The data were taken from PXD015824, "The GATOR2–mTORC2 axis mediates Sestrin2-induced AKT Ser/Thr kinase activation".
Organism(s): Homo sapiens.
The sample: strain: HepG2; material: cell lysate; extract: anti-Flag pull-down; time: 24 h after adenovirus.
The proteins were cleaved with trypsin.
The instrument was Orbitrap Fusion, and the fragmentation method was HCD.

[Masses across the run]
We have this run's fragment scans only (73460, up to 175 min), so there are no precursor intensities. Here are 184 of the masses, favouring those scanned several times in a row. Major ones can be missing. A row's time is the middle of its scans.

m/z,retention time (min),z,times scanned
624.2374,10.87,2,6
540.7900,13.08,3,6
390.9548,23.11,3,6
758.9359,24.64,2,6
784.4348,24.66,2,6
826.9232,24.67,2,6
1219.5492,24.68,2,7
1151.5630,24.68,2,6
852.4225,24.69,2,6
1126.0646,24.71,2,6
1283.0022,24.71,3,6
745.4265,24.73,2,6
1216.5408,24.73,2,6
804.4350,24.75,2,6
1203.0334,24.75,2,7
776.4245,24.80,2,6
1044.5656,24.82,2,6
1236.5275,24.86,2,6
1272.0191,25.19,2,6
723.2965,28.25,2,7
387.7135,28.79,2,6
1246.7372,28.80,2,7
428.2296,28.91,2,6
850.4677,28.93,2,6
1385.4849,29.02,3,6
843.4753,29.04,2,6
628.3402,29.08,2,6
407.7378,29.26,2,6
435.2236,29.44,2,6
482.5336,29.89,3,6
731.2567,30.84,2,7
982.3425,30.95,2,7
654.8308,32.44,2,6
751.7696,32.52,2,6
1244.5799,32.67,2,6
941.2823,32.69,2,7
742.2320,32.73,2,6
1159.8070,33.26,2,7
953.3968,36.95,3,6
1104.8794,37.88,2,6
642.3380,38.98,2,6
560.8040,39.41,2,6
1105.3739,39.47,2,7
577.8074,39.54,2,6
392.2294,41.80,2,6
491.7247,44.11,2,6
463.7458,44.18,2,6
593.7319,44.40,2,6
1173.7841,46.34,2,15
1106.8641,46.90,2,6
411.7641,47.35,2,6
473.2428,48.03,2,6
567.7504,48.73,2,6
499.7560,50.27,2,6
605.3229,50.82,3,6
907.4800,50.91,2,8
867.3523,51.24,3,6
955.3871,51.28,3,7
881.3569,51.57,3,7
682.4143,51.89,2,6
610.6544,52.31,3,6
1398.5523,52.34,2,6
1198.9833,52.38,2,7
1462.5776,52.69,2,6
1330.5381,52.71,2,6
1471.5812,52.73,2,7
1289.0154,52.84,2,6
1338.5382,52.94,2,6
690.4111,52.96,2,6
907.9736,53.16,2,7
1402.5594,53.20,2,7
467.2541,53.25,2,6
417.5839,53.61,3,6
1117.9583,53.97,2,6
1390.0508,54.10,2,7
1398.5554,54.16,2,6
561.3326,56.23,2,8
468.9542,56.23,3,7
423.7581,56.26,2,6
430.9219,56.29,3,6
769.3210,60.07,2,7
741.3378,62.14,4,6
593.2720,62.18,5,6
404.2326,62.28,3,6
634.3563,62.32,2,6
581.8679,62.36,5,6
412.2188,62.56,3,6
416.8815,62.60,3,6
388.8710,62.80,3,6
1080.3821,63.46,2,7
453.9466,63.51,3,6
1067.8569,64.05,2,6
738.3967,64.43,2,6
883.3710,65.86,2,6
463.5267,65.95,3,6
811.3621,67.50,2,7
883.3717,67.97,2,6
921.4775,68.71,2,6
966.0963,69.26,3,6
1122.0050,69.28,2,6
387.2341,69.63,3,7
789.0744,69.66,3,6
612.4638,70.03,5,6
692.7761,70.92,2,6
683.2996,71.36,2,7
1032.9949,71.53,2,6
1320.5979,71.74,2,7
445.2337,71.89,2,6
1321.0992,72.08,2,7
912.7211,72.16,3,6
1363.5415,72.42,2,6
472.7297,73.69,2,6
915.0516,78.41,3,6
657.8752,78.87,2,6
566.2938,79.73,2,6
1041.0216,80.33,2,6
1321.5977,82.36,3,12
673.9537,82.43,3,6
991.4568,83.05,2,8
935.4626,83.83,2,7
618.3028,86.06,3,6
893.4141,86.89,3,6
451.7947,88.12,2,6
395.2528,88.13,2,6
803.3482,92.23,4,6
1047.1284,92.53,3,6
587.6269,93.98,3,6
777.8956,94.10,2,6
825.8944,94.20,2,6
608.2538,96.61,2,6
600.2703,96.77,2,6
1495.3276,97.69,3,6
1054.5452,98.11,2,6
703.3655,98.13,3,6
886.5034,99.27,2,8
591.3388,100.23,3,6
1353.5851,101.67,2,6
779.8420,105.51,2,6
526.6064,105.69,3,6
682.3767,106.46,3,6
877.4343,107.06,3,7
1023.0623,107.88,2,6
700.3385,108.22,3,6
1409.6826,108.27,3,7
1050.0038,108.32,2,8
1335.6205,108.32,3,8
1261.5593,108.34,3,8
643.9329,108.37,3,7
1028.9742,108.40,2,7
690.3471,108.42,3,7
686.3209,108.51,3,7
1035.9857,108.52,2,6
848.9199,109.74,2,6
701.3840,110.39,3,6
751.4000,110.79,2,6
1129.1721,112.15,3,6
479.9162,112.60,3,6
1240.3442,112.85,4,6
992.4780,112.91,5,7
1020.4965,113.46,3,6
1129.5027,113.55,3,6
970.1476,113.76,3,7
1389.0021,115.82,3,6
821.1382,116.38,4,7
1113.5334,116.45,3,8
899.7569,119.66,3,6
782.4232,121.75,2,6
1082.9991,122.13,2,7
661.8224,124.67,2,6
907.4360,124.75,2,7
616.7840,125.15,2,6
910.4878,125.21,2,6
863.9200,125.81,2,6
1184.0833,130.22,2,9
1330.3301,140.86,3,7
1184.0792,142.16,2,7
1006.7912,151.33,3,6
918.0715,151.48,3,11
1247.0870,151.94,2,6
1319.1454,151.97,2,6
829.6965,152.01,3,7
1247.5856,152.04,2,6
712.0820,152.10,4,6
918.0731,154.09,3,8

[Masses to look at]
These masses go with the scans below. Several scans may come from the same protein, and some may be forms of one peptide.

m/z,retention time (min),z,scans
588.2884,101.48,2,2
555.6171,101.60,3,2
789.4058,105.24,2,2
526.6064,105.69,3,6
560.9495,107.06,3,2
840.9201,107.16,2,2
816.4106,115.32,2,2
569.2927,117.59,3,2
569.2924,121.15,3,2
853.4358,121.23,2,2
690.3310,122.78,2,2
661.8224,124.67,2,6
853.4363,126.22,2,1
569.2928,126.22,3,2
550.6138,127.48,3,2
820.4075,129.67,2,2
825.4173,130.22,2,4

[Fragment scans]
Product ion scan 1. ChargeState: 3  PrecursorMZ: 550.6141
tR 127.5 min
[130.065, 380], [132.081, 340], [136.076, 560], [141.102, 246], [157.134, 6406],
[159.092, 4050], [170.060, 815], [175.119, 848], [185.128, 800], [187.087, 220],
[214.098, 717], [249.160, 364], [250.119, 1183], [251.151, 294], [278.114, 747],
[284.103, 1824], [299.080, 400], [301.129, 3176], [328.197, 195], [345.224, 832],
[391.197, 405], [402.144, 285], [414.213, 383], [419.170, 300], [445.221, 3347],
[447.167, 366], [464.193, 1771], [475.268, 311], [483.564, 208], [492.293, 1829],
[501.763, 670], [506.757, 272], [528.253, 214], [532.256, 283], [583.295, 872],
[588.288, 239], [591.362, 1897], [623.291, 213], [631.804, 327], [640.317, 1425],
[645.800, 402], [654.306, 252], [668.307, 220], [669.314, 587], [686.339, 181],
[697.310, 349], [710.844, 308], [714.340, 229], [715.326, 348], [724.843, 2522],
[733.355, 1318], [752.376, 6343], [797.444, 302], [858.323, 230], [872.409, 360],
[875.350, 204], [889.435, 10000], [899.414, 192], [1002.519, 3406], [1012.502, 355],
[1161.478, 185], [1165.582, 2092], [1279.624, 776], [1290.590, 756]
Marked peaks: none made
Candidates, best first: not identified

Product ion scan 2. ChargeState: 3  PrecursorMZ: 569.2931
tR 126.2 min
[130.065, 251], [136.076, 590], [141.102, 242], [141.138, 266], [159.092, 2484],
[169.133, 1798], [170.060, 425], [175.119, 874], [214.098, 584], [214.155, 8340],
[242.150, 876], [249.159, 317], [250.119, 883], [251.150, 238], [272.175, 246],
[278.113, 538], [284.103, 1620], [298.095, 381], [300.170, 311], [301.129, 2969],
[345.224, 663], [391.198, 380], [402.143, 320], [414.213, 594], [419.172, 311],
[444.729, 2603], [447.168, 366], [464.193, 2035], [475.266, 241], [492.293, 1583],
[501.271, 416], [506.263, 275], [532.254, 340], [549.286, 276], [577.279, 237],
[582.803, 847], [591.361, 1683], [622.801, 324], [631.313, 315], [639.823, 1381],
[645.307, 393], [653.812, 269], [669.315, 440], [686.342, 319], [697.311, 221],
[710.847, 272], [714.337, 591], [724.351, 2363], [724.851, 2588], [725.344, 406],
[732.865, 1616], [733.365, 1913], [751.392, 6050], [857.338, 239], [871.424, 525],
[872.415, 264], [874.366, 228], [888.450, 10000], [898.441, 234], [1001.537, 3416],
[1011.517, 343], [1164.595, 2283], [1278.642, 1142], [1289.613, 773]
Marked peaks:
136.076	Y immonium
159.092	W immonium
175.119	y1
214.155	a2
242.150	b2
250.119	int(NY-CO)
251.150	int(IH)
272.175	int(IW-CO)
278.113	int(NY)
298.095	int(HC(cam))
300.170	int(IW)
301.129	int(WN)
345.224	y3
391.198	int(NYI)
414.213	int(IWN)
444.729	y7^2
464.193	int(WNY)
475.266	y4-NH3
492.293	y4
501.271	y8^2
577.279	int(IWNY)
582.803	y9^2
591.361	y5
631.313	y10-NH3^2
639.823	y10^2
724.351	y11-NH3^2
724.851	y11-NH3^2 iso1
732.865	y11^2
733.365	y11^2 iso1
751.392	y6
871.424	y7-NH3
888.450	y7
1001.537	y8
1164.595	y9
1278.642	y10
Candidates, best first:
  (cam)-AIWNYIHC(cam)VFGIR	70%
  something unlisted	30%
From: Sestrin-2 (SESN2, P58004), if the peptide is right

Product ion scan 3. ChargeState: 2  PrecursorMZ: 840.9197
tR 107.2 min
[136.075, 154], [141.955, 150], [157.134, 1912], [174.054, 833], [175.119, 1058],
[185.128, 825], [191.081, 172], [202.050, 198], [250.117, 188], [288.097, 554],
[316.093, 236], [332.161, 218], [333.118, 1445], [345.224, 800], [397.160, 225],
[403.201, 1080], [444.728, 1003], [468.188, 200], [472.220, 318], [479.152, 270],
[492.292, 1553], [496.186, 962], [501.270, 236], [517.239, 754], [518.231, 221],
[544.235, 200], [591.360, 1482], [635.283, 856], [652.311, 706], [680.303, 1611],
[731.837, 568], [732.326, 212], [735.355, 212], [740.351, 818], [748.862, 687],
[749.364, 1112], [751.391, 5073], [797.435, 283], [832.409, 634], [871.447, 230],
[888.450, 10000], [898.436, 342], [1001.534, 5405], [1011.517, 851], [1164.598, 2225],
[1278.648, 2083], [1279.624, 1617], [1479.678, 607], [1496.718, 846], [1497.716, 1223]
Marked peaks:
136.075	Y immonium
157.134	a2
175.119	y1
185.128	b2
332.161	int(IW(diox))
333.118	int(W(diox)N)
345.224	y3
403.201	b3
444.728	y7^2
492.292	y4
496.186	int(W(diox)NY)
501.270	y8^2
517.239	b4
544.235	int(HC(cam)VF)
591.360	y5
652.311	a5
680.303	b5
740.351	y11-NH3^2
748.862	y11^2
749.364	y11^2 iso1
751.391	y6
832.409	precursor-NH3^2
888.450	y7
1001.534	y8
1164.598	y9
1278.648	y10
1479.678	y11-NH3
1496.718	y11
1497.716	y11 iso1
Candidates, best first:
  AIW(diox)NYIHC(cam)VFGIR	90%
From: Sestrin-2 (SESN2, P58004)

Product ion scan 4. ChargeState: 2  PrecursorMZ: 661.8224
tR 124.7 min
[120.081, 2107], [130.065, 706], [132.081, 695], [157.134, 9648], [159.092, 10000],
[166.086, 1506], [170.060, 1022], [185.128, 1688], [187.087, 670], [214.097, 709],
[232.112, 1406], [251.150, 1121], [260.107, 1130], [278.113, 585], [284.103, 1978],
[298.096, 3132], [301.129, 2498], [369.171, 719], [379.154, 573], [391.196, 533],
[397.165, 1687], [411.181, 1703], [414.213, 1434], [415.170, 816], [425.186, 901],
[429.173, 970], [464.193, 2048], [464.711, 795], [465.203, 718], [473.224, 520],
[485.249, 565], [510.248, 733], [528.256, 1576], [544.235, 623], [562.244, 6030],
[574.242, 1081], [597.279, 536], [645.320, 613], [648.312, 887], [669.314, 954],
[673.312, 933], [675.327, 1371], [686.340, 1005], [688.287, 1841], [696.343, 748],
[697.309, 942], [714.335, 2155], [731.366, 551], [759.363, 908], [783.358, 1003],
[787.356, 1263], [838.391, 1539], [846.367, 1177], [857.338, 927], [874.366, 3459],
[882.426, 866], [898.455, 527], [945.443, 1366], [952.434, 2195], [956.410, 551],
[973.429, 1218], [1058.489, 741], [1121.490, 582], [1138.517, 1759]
Marked peaks:
120.081	F immonium
157.134	a2
159.092	W immonium
166.086	y1
185.128	b2
232.112	int(C(cam)V-CO)
251.150	int(IH)
260.107	int(C(cam)V)
278.113	int(NY)
298.096	int(HC(cam))
301.129	int(WN)
391.196	int(NYI)
397.165	int(HC(cam)V)
411.181	int(IHC(cam))
414.213	int(IWN)
425.186	y3
464.193	int(WNY)
485.249	b4
510.248	int(IHC(cam)V)
528.256	int(NYIH)
544.235	y4-H2O
562.244	y4
574.242	int(YIHC(cam))
648.312	b5
675.327	y5
838.391	y6
898.455	b7
952.434	y7
1058.489	b8
1121.490	y8-NH3
1138.517	y8
Candidates, best first:
  AIWNYIHC(cam)VF	99%
From: Sestrin-2 (SESN2, P58004)

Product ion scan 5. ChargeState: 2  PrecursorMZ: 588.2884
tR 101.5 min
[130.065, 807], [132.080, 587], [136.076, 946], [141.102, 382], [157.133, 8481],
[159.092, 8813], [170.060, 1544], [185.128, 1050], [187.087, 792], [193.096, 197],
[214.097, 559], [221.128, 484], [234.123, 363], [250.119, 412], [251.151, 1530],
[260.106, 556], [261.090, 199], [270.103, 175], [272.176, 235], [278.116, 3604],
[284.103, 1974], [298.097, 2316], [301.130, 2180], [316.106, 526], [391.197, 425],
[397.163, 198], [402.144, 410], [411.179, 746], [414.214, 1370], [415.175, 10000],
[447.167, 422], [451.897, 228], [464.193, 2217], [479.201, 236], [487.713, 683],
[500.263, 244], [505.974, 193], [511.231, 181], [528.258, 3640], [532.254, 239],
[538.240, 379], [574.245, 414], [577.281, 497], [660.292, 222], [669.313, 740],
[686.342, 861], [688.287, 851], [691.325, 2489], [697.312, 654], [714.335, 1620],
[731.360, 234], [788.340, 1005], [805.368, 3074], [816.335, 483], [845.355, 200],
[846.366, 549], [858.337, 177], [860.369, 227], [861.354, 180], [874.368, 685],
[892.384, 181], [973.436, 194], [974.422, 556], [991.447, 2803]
Relative to scan 4, the neutral mass is about 147.07 Da lighter. Shared peaks include that scan's b2. Moved by the same mass: that scan's y3 to 278.116 (y2 here), y4 to 415.175 (y3 here), y5 to 528.258 (y4 here), y6 to 691.325 (y5 here), y7 to 805.368 (y6 here).
Marked peaks:
136.076	Y immonium
157.133	a2
159.092	W immonium
185.128	b2
251.151	int(IH)
260.106	y2-H2O
270.103	int(HC(cam)-CO)
278.116	y2
298.097	int(HC(cam))
301.130	int(WN)
391.197	int(NYI)
397.163	y3-H2O
411.179	int(IHC(cam))
414.214	int(IWN)
415.175	y3
464.193	int(WNY)
487.713	y7-NH3^2
528.258	y4
574.245	int(YIHC(cam))
577.281	int(IWNY)
691.325	y5
788.340	y6-NH3
805.368	y6
974.422	y7-NH3
991.447	y7
Candidates, best first:
  AIWNYIHC(cam)V	99%
From: Sestrin-2 (SESN2, P58004)

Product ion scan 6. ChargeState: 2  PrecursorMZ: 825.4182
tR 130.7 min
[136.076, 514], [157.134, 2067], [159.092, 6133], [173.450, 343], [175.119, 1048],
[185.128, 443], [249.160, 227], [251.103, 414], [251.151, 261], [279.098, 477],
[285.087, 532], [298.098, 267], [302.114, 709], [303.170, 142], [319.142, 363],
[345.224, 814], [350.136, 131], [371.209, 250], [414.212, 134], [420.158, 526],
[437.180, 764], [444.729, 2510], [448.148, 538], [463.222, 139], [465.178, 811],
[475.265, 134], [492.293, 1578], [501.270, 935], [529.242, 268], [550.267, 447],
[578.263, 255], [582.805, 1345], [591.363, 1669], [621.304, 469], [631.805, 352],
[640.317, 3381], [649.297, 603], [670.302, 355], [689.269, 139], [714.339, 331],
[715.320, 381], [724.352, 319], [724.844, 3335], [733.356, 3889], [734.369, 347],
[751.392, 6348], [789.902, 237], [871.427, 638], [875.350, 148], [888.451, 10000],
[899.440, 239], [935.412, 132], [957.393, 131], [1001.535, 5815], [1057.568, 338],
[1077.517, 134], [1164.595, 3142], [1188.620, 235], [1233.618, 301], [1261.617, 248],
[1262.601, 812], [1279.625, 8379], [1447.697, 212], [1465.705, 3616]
Relative to scan 3, this peptide measures about 31.00 Da lighter. Shared peaks include that scan's y4, y5, y6, y7, y7^2, y8, y8^2 and y9. Moved by the same mass, divided by the ion's charge: that scan's b5 to 649.297, y11 to 1465.705, y11^2 to 733.356.
Marked peaks:
136.076	Y immonium
157.134	a2
159.092	W immonium
175.119	y1
185.128	b2
251.103	int(N(deam)Y-CO)
251.151	int(IH)
279.098	int(N(deam)Y)
298.098	int(HC(cam))
302.114	int(WN(deam))
345.224	y3
371.209	b3
414.212	int(YIH)
444.729	y7^2
465.178	int(WN(deam)Y)
475.265	y4-NH3
492.293	y4
501.270	y8^2
529.242	int(N(deam)YIH)
578.263	int(IWN(deam)Y)
582.805	y9^2
591.363	y5
621.304	a5
631.805	y10-NH3^2
640.317	y10^2
649.297	b5
724.844	y11-NH3^2
733.356	y11^2
734.369	y6-NH3
751.392	y6
789.902	y12^2
871.427	y7-NH3
888.451	y7
899.440	b7
1001.535	y8
1164.595	y9
1262.601	y10-NH3
1279.625	y10
1465.705	y11
Candidates, best first:
  AIWN(deam)YIHC(cam)VFGIR	99%
From: Sestrin-2 (SESN2, P58004)

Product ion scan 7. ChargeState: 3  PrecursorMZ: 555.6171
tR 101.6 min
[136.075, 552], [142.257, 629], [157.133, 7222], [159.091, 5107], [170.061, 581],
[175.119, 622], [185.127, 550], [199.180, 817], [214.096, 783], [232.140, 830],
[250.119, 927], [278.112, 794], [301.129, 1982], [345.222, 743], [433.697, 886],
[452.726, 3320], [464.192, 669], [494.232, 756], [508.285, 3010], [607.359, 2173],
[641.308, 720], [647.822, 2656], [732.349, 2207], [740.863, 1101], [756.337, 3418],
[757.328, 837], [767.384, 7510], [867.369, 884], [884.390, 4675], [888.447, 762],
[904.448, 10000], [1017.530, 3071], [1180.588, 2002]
Marked peaks: none made
Candidates, best first: not identified

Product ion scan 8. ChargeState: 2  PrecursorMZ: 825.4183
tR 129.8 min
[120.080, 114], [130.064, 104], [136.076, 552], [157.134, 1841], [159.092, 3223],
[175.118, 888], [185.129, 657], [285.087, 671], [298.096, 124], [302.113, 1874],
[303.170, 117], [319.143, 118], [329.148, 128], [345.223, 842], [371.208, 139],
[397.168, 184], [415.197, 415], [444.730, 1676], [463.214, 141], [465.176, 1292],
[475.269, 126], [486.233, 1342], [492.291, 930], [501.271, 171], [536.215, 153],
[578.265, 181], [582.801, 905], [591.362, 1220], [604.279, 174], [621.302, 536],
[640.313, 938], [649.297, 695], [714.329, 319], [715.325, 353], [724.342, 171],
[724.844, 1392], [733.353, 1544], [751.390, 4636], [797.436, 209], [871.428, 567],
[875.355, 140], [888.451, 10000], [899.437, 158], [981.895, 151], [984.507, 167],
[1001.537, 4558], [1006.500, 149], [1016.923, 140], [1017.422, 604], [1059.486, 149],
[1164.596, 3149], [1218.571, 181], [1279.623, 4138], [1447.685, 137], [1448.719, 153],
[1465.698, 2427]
The same precursor as scan 6. Recurring here: scan 6's y8, y8^2, y9, y9^2, y10, y10^2, y11 and y11^2.
Marked peaks:
120.080	F immonium
136.076	Y immonium
157.134	a2
159.092	W immonium
175.118	y1
185.129	b2
298.096	int(HC(cam))
302.113	int(WN(deam))
345.223	y3
371.208	b3
415.197	int(IWN(deam))
444.730	y7^2
465.176	int(WN(deam)Y)
475.269	y4-NH3
486.233	b4
492.291	y4
501.271	y8^2
582.801	y9^2
591.362	y5
621.302	a5
640.313	y10^2
649.297	b5
724.844	y11-NH3^2
733.353	y11^2
751.390	y6
871.428	y7-NH3
888.451	y7
899.437	b7
984.507	y8-NH3
1001.537	y8
1164.596	y9
1279.623	y10
1465.698	y11
Candidates, best first:
  AIWN(deam)YIHC(cam)VFGIR	99%
From: Sestrin-2 (SESN2, P58004)

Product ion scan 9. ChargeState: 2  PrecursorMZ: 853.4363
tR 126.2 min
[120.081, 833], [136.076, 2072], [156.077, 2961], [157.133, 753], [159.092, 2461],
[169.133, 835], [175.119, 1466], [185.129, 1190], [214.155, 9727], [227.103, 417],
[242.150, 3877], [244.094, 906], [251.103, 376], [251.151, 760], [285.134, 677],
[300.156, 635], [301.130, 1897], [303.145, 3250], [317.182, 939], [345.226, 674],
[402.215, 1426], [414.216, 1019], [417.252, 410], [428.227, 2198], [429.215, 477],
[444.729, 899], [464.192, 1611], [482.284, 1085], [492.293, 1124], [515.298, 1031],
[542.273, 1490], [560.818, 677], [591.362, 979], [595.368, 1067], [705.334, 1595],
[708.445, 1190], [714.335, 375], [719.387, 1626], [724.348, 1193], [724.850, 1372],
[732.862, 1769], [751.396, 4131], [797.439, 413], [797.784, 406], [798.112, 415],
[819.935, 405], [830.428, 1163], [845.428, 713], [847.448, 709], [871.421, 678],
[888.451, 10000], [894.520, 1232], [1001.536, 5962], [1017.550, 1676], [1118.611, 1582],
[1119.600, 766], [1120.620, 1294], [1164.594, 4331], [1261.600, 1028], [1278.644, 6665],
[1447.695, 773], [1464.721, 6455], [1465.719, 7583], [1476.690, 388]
Relative to scan 3, the neutral mass is about 25.03 Da heavier. The peaks in common include scan 3's y4, y5, y6, y7, y7^2, y8, y9 and y10. Shifted by that mass: scan 3's b3 to 428.227, b4 to 542.273, b5 to 705.334.
Marked peaks:
120.081	F immonium
136.076	Y immonium
159.092	W immonium
175.119	y1
214.155	a2
242.150	b2
251.151	int(IH)
301.130	int(WN)
345.226	y3
414.216	int(IWN)
417.252	int(VFGI)
428.227	b3
444.729	y7^2
464.192	int(WNY)
492.293	y4
542.273	b4
591.362	y5
705.334	b5
724.348	y11-NH3^2
724.850	y11-NH3^2 iso1
732.862	y11^2
751.396	y6
871.421	y7-NH3
888.451	y7
1001.536	y8
1164.594	y9
1278.644	y10
1447.695	y11-NH3
1464.721	y11
1465.719	y11 iso1
Candidates, best first:
  (cam)-AIWNYIHC(cam)VFGIR	75%
  something unlisted	25%
From: Sestrin-2 (SESN2, P58004), if the peptide is right

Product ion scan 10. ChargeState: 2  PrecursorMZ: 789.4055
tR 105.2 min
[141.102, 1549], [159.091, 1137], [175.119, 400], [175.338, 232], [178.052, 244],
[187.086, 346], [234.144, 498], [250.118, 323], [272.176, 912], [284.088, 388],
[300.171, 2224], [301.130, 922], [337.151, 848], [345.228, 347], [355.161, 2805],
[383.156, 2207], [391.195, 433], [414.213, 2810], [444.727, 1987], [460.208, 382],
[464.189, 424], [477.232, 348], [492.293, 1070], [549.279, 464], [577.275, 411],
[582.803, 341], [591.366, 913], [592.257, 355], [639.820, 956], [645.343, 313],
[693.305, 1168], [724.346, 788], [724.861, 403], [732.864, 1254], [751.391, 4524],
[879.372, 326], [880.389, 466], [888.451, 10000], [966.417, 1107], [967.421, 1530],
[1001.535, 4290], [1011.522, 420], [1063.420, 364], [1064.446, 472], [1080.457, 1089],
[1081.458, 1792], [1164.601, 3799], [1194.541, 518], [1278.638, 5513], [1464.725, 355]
Relative to scan 6, this peptide measures about 72.03 Da lighter. Recurring here: scan 6's y4, y5, y6, y7, y7^2, y8, y9 and y9^2. Shifted by that mass: that scan's b5 to 577.275 (b4 here).
Marked peaks:
159.091	W immonium
175.119	y1
272.176	a2
300.171	b2
301.130	int(WN)
345.228	y3
391.195	int(NYI)
414.213	b3
444.727	y7^2
464.189	int(WNY)
492.293	y4
549.279	a4
577.275	b4
582.803	y9^2
591.366	y5
639.820	y10^2
724.346	y11-NH3^2
732.864	y11^2
751.391	y6
888.451	y7
1001.535	y8
1164.601	y9
1278.638	y10
1464.725	y11
Candidates, best first:
  IWNYIHC(cam)VFGIR	99%
From: Sestrin-2 (SESN2, P58004)

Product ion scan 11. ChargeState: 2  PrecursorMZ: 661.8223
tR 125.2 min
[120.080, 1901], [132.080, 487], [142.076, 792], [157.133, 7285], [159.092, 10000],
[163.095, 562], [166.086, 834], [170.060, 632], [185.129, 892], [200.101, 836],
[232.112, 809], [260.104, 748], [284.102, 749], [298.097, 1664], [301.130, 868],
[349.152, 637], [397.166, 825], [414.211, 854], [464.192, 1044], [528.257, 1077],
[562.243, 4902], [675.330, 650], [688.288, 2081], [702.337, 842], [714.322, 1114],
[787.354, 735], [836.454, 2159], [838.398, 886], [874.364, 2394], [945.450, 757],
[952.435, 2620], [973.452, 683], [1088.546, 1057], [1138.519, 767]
Same precursor as scan 4. Shared peaks include scan 4's b2, y1, y4, y5, y6, y7 and y8.
Marked peaks:
120.080	F immonium
157.133	a2
159.092	W immonium
166.086	y1
185.129	b2
232.112	int(C(cam)V-CO)
260.104	int(C(cam)V)
298.097	int(HC(cam))
301.130	int(WN)
397.166	int(HC(cam)V)
414.211	int(IWN)
464.192	int(WNY)
528.257	int(NYIH)
562.243	y4
675.330	y5
838.398	y6
952.435	y7
1138.519	y8
Candidates, best first:
  AIWNYIHC(cam)VF	99%
From: Sestrin-2 (SESN2, P58004)

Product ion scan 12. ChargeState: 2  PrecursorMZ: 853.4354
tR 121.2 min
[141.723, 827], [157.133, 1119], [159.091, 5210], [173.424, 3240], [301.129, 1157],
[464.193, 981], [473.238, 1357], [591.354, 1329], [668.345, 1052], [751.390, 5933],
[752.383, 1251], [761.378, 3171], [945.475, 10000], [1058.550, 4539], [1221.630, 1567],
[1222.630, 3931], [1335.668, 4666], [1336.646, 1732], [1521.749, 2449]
Compared with scan 3, the neutral mass is about 25.03 Da heavier. Shared peaks include that scan's y5 and y6. Shifted by that mass, divided by the ion's charge: scan 3's y11 to 1521.749, y11^2 to 761.378.
Marked peaks:
157.133	a2
159.091	W immonium
301.129	int(WN)
464.193	int(WNY)
473.238	y7^2
591.354	y5
668.345	y10^2
751.390	y6
761.378	y11^2
945.475	y7
1058.550	y8
1221.630	y9
1335.668	y10
1521.749	y11
Candidates, best first:
  AIWNYIH(cam)C(cam)VFGIR	90%
From: Sestrin-2 (SESN2, P58004)

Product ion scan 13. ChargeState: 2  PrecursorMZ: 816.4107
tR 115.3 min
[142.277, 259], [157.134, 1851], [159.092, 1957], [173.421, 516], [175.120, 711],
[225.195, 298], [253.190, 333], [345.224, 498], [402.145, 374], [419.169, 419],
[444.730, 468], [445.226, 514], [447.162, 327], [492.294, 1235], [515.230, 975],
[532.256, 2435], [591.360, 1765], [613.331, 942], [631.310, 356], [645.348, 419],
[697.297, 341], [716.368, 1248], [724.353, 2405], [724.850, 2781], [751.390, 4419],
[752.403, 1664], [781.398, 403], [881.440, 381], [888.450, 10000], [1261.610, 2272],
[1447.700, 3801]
Against scan 12, the neutral mass is about 74.05 Da lighter. Recurring here: scan 12's y5 and y6. Shifted by that mass, divided by the ion's charge: that scan's y10 to 1261.610, y10^2 to 631.310, y11 to 1447.700, y11^2 to 724.353.
Marked peaks:
157.134	a2
159.092	W immonium
175.120	y1
345.224	y3
444.730	y7^2
492.294	y4
591.360	y5
631.310	y10^2
724.353	y11^2
724.850	y11^2 iso1
751.390	y6
881.440	b7
888.450	y7
1261.610	y10
1447.700	y11
Candidates, best first:
  AIWN(-nh3)YIHC(cam)VFGIR	70%
  something unlisted	30%
From: Sestrin-2 (SESN2, P58004), if the peptide is right

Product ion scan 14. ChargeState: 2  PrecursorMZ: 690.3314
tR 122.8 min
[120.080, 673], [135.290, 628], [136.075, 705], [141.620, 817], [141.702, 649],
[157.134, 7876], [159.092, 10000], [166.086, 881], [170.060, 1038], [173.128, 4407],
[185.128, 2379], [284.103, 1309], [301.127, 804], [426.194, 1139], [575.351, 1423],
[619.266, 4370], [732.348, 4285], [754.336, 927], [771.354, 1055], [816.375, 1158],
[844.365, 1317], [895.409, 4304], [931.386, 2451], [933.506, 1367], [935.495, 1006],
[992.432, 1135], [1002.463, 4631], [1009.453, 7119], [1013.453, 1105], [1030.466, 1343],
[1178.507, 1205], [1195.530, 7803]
Compared with scan 4, this peptide measures about 57.02 Da heavier. The peaks in common include that scan's b2. Shifted by that mass: scan 4's y4 to 619.266 (y5 here), y5 to 732.348 (y6 here), y6 to 895.409 (y7 here), y7 to 1009.453 (y8 here), y8 to 1195.530 (y9 here).
Marked peaks:
120.080	F immonium
136.075	Y immonium
157.134	a2
159.092	W immonium
185.128	b2
301.127	int(WN)
619.266	y5
732.348	y6
895.409	y7
992.432	y8-NH3
1009.453	y8
1178.507	y9-NH3
1195.530	y9
Candidates, best first:
  AIWNYIHC(cam)VFG	99%
From: Sestrin-2 (SESN2, P58004)

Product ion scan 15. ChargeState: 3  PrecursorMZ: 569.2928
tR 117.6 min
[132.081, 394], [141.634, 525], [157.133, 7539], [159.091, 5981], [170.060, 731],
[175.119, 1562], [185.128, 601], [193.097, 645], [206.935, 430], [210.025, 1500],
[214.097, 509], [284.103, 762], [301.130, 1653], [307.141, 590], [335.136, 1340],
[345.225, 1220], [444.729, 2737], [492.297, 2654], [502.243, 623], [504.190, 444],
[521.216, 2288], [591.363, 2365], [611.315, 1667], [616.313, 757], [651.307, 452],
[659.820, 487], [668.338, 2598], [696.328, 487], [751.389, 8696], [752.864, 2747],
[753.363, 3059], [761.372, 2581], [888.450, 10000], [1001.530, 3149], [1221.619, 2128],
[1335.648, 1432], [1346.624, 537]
Marked peaks: none made
Candidates, best first: unidentified

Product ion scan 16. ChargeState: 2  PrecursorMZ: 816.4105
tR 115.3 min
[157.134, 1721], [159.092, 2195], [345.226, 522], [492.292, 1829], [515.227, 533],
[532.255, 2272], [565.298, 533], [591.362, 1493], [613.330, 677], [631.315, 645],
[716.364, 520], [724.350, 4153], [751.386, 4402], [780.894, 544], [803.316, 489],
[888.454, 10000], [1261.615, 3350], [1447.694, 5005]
Relative to scan 12, the neutral mass is about 74.05 Da lighter. Shared peaks include that scan's y5 and y6. Shifted by that mass, divided by the ion's charge: that scan's y10 to 1261.615, y10^2 to 631.315, y11 to 1447.694, y11^2 to 724.350.
Marked peaks:
157.134	a2
159.092	W immonium
345.226	y3
492.292	y4
591.362	y5
631.315	y10^2
724.350	y11^2
751.386	y6
780.894	y12^2
888.454	y7
1261.615	y10
1447.694	y11
Candidates, best first:
  AIWN(-nh3)YIHC(cam)VFGIR	70%
  something unlisted	30%
From: Sestrin-2 (SESN2, P58004), if the peptide is right

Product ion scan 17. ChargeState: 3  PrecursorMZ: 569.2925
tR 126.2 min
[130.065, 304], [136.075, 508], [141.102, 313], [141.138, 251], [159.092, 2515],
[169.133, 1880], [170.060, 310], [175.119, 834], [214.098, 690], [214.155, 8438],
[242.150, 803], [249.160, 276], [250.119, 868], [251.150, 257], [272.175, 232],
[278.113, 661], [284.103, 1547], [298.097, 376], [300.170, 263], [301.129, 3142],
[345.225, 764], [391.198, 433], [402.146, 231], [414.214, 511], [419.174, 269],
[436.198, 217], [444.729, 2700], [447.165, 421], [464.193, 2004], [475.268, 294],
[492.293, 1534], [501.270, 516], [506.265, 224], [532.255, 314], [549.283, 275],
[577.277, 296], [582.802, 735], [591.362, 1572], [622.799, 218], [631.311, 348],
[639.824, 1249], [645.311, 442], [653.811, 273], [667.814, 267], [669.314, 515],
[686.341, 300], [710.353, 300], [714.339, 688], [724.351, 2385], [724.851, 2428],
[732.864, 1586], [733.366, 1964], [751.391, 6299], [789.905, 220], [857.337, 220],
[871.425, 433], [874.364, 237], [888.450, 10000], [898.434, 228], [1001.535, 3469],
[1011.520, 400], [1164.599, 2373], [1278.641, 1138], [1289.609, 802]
Relative to scan 3, this peptide measures about 25.03 Da heavier. The peaks in common include scan 3's y5, y6, y7, y7^2, y8, y8^2, y9 and y10.
Marked peaks:
136.075	Y immonium
159.092	W immonium
175.119	y1
214.155	a2
242.150	b2
250.119	int(NY-CO)
251.150	int(IH)
272.175	int(IW-CO)
278.113	int(NY)
298.097	int(HC(cam))
300.170	int(IW)
301.129	int(WN)
345.225	y3
391.198	int(NYI)
414.214	int(IWN)
444.729	y7^2
464.193	int(WNY)
475.268	y4-NH3
492.293	y4
501.270	y8^2
577.277	int(IWNY)
582.802	y9^2
591.362	y5
631.311	y10-NH3^2
639.824	y10^2
724.351	y11-NH3^2
724.851	y11-NH3^2 iso1
732.864	y11^2
733.366	y11^2 iso1
751.391	y6
871.425	y7-NH3
888.450	y7
1001.535	y8
1164.599	y9
1278.641	y10
Candidates, best first:
  (cam)-AIWNYIHC(cam)VFGIR	70%
  something unlisted	30%
From: Sestrin-2 (SESN2, P58004), if the peptide is right

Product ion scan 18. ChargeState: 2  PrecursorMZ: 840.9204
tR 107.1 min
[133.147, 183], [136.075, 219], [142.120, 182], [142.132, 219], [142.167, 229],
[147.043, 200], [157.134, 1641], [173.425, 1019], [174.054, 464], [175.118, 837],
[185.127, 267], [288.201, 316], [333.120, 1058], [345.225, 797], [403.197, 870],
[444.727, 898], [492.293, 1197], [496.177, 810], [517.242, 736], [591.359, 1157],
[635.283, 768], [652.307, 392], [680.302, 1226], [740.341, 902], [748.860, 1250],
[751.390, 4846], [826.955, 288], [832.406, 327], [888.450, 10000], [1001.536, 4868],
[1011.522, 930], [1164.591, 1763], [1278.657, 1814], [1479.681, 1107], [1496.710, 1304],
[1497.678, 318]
The same precursor as scan 3 and at about the same time. Shared peaks include scan 3's y6, y7, y7^2, y8, y9, y10, y11 and y11^2.
Marked peaks:
136.075	Y immonium
157.134	a2
175.118	y1
185.127	b2
288.201	y2
333.120	int(W(diox)N)
345.225	y3
403.197	b3
444.727	y7^2
492.293	y4
517.242	b4
591.359	y5
652.307	a5
680.302	b5
740.341	y11-NH3^2
748.860	y11^2
751.390	y6
832.406	precursor-NH3^2
888.450	y7
1001.536	y8
1164.591	y9
1278.657	y10
1479.681	y11-NH3
1496.710	y11
Candidates, best first:
  AIW(diox)NYIHC(cam)VFGIR	90%
From: Sestrin-2 (SESN2, P58004)

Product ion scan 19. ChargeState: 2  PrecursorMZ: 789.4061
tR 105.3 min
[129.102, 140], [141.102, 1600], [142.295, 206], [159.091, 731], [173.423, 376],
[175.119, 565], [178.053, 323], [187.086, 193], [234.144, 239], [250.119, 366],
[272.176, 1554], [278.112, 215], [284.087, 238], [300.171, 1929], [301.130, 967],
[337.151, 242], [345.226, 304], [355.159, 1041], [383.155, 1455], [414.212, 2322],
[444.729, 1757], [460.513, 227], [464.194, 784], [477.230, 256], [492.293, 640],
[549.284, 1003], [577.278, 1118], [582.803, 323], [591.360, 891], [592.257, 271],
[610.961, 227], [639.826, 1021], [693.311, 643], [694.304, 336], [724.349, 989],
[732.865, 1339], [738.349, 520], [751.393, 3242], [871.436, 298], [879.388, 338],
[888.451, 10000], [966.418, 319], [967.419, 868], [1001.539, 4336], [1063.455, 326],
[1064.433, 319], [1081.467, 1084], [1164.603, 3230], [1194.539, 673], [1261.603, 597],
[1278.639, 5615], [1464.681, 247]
The same precursor as scan 10 and at about the same time. Recurring here: that scan's y7, y7^2, y8, y9, y9^2, y10, y10^2 and y11^2.
Marked peaks:
159.091	W immonium
175.119	y1
250.119	int(NY-CO)
272.176	a2
278.112	int(NY)
300.171	b2
301.130	int(WN)
345.226	y3
414.212	b3
444.729	y7^2
464.194	int(WNY)
492.293	y4
549.284	a4
577.278	b4
582.803	y9^2
591.360	y5
639.826	y10^2
724.349	y11-NH3^2
732.865	y11^2
751.393	y6
888.451	y7
1001.539	y8
1164.603	y9
1261.603	y10-NH3
1278.639	y10
Candidates, best first:
  IWNYIHC(cam)VFGIR	99%
From: Sestrin-2 (SESN2, P58004)

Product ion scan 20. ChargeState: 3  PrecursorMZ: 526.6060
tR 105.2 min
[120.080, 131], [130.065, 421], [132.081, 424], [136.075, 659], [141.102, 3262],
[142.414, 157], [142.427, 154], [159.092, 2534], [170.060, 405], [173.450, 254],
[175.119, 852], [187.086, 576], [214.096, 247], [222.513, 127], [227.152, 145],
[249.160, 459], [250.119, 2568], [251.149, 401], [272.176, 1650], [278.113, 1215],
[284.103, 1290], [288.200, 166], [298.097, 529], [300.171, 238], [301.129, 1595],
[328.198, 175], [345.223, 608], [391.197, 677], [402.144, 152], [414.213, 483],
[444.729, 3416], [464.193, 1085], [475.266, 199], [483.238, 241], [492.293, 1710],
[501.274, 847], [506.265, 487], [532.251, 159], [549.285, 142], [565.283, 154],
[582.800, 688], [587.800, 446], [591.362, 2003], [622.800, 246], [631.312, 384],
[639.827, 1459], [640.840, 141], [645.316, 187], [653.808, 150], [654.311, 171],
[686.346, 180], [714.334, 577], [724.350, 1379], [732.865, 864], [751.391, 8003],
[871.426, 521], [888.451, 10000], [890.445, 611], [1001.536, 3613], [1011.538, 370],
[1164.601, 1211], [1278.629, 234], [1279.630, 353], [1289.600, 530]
Same neutral mass as scan 10, at another charge and at about the same time. Recurring here: that scan's y7, y7^2, y8, y9, y9^2, y10, y10^2 and y11^2.
Marked peaks:
120.080	F immonium
136.075	Y immonium
159.092	W immonium
175.119	y1
250.119	int(NY-CO)
251.149	int(IH)
272.176	a2
278.113	int(NY)
288.200	y2
298.097	int(HC(cam))
300.171	b2
301.129	int(WN)
328.198	y3-NH3
345.223	y3
391.197	int(NYI)
414.213	b3
444.729	y7^2
464.193	int(WNY)
475.266	y4-NH3
492.293	y4
501.274	y8^2
582.800	y9^2
591.362	y5
631.312	y10-NH3^2
639.827	y10^2
724.350	y11-NH3^2
732.865	y11^2
751.391	y6
871.426	y7-NH3
888.451	y7
1001.536	y8
1164.601	y9
1278.629	y10
1279.630	y10 iso1
Candidates, best first:
  IWNYIHC(cam)VFGIR	99%
From: Sestrin-2 (SESN2, P58004)

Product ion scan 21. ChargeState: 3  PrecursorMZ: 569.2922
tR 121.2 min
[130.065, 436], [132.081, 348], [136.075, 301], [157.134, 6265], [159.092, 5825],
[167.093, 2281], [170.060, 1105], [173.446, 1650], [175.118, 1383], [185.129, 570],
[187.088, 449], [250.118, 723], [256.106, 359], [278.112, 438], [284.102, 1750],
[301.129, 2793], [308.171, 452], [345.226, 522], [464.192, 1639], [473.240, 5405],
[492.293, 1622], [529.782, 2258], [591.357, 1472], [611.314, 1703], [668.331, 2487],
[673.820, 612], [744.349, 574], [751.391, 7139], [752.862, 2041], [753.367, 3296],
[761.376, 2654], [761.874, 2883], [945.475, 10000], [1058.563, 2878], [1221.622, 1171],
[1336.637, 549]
Same neutral mass as scan 12, at another charge and at about the same time. Recurring here: scan 12's y5, y6, y7, y7^2, y8, y9, y10^2 and y11^2.
Marked peaks:
136.075	Y immonium
157.134	a2
159.092	W immonium
175.118	y1
185.129	b2
250.118	int(NY-CO)
278.112	int(NY)
301.129	int(WN)
308.171	int(IH(cam))
345.226	y3
464.192	int(WNY)
473.240	y7^2
492.293	y4
529.782	y8^2
591.357	y5
611.314	y9^2
668.331	y10^2
751.391	y6
752.862	y11-NH3^2
753.367	y11-NH3^2 iso1
761.376	y11^2
761.874	y11^2 iso1
945.475	y7
1058.563	y8
1221.622	y9
Candidates, best first:
  AIWNYIH(cam)C(cam)VFGIR	90%
From: Sestrin-2 (SESN2, P58004)

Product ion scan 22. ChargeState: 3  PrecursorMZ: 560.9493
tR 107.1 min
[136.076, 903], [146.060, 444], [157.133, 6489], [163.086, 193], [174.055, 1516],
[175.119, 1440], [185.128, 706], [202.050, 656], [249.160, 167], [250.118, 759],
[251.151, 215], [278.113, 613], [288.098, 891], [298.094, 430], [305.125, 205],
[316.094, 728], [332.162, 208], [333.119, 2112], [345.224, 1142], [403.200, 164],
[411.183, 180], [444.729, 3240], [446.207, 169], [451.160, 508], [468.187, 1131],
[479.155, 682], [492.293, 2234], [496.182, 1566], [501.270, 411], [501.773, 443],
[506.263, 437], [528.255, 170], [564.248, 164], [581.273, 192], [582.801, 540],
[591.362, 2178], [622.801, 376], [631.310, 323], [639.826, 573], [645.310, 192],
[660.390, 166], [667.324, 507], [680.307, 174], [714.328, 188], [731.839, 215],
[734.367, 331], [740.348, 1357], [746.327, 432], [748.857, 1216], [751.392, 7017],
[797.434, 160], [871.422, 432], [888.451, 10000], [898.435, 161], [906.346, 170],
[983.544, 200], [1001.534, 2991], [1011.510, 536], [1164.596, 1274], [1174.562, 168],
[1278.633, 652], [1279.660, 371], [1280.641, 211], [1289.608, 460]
The same neutral mass as scan 18, in a different charge state and at about the same time. Recurring here: that scan's y5, y6, y7, y7^2, y8, y9, y10 and y11^2.
Marked peaks:
136.076	Y immonium
157.133	a2
175.119	y1
185.128	b2
250.118	int(NY-CO)
251.151	int(IH)
278.113	int(NY)
298.094	int(HC(cam))
305.125	int(W(diox)N-CO)
332.162	int(IW(diox))
333.119	int(W(diox)N)
345.224	y3
403.200	b3
411.183	int(IHC(cam))
444.729	y7^2
446.207	int(IW(diox)N)
492.293	y4
496.182	int(W(diox)NY)
501.270	y8^2
501.773	y8^2 iso1
528.255	int(NYIH)
582.801	y9^2
591.362	y5
631.310	y10-NH3^2
639.826	y10^2
680.307	b5
734.367	y6-NH3
740.348	y11-NH3^2
748.857	y11^2
751.392	y6
871.422	y7-NH3
888.451	y7
1001.534	y8
1164.596	y9
1278.633	y10
Candidates, best first:
  AIW(diox)NYIHC(cam)VFGIR	90%
From: Sestrin-2 (SESN2, P58004)

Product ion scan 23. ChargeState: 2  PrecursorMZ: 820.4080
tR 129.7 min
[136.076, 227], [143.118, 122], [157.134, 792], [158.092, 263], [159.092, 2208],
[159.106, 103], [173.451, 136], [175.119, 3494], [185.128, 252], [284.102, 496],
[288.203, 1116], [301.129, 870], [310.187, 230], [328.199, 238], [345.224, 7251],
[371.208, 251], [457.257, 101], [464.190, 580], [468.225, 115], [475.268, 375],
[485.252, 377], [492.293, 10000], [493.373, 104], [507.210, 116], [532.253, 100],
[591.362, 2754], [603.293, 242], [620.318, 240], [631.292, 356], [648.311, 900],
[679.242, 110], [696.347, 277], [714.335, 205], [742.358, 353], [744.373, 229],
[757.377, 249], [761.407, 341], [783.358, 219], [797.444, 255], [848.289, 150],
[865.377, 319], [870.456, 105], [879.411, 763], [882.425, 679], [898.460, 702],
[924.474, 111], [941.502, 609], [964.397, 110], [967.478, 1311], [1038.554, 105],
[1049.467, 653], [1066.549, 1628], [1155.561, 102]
Compared with scan 21, this peptide measures about 66.05 Da lighter. Shared peaks include scan 21's b2, y1, y3, y4 and y5. Shifted by that mass: that scan's y7 to 879.411, y9 to 1155.561.
Marked peaks:
136.076	Y immonium
157.134	a2
158.092	y1-NH3
159.092	W immonium
175.119	y1
185.128	b2
288.203	y2
301.129	int(WN)
328.199	y3-NH3
345.224	y3
371.208	b3
457.257	a4
464.190	int(WNY)
468.225	b4-NH3
475.268	y4-NH3
485.252	b4
492.293	y4
591.362	y5
620.318	a5
631.292	b5-NH3
648.311	b5
742.358	y6
744.373	b6-NH3
761.407	b6
870.456	a7
879.411	y7
898.460	b7
1155.561	y9
Candidates, best first:
  AIWNYIHC(triox)VFGIR	90%
From: Sestrin-2 (SESN2, P58004)

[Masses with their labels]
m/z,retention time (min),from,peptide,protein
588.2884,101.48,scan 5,AIWNYIHC(cam)V,SESN2
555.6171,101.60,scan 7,no label,-
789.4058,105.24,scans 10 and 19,IWNYIHC(cam)VFGIR,SESN2
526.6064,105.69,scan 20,IWNYIHC(cam)VFGIR,SESN2
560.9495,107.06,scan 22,AIW(diox)NYIHC(cam)VFGIR,SESN2
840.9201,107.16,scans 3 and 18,AIW(diox)NYIHC(cam)VFGIR,SESN2
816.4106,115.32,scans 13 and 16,AIWN(-nh3)YIHC(cam)VFGIR (uncertain),"SESN2, if the peptide is right"
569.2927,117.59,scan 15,no label,-
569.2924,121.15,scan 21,AIWNYIH(cam)C(cam)VFGIR,SESN2
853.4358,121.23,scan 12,AIWNYIH(cam)C(cam)VFGIR,SESN2
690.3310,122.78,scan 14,AIWNYIHC(cam)VFG,SESN2
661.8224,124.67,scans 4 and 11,AIWNYIHC(cam)VF,SESN2
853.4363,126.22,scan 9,(cam)-AIWNYIHC(cam)VFGIR (uncertain),"SESN2, if the peptide is right"
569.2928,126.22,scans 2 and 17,(cam)-AIWNYIHC(cam)VFGIR (uncertain),"SESN2, if the peptide is right"
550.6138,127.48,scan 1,no label,-
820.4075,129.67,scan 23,AIWNYIHC(triox)VFGIR,SESN2
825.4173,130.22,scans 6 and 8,AIWN(deam)YIHC(cam)VFGIR,SESN2

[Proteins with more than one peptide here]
- Scans 3, 4, 5, 6, 8, 10, 11, 12, 14, 18, 19, 20, 21, 22 and 23: 5 peptides of Sestrin-2 (SESN2, P58004). These scans cover residues 392-404 of its 480 residues. Scans 2, 9, 13, 16 and 17 may belong here too.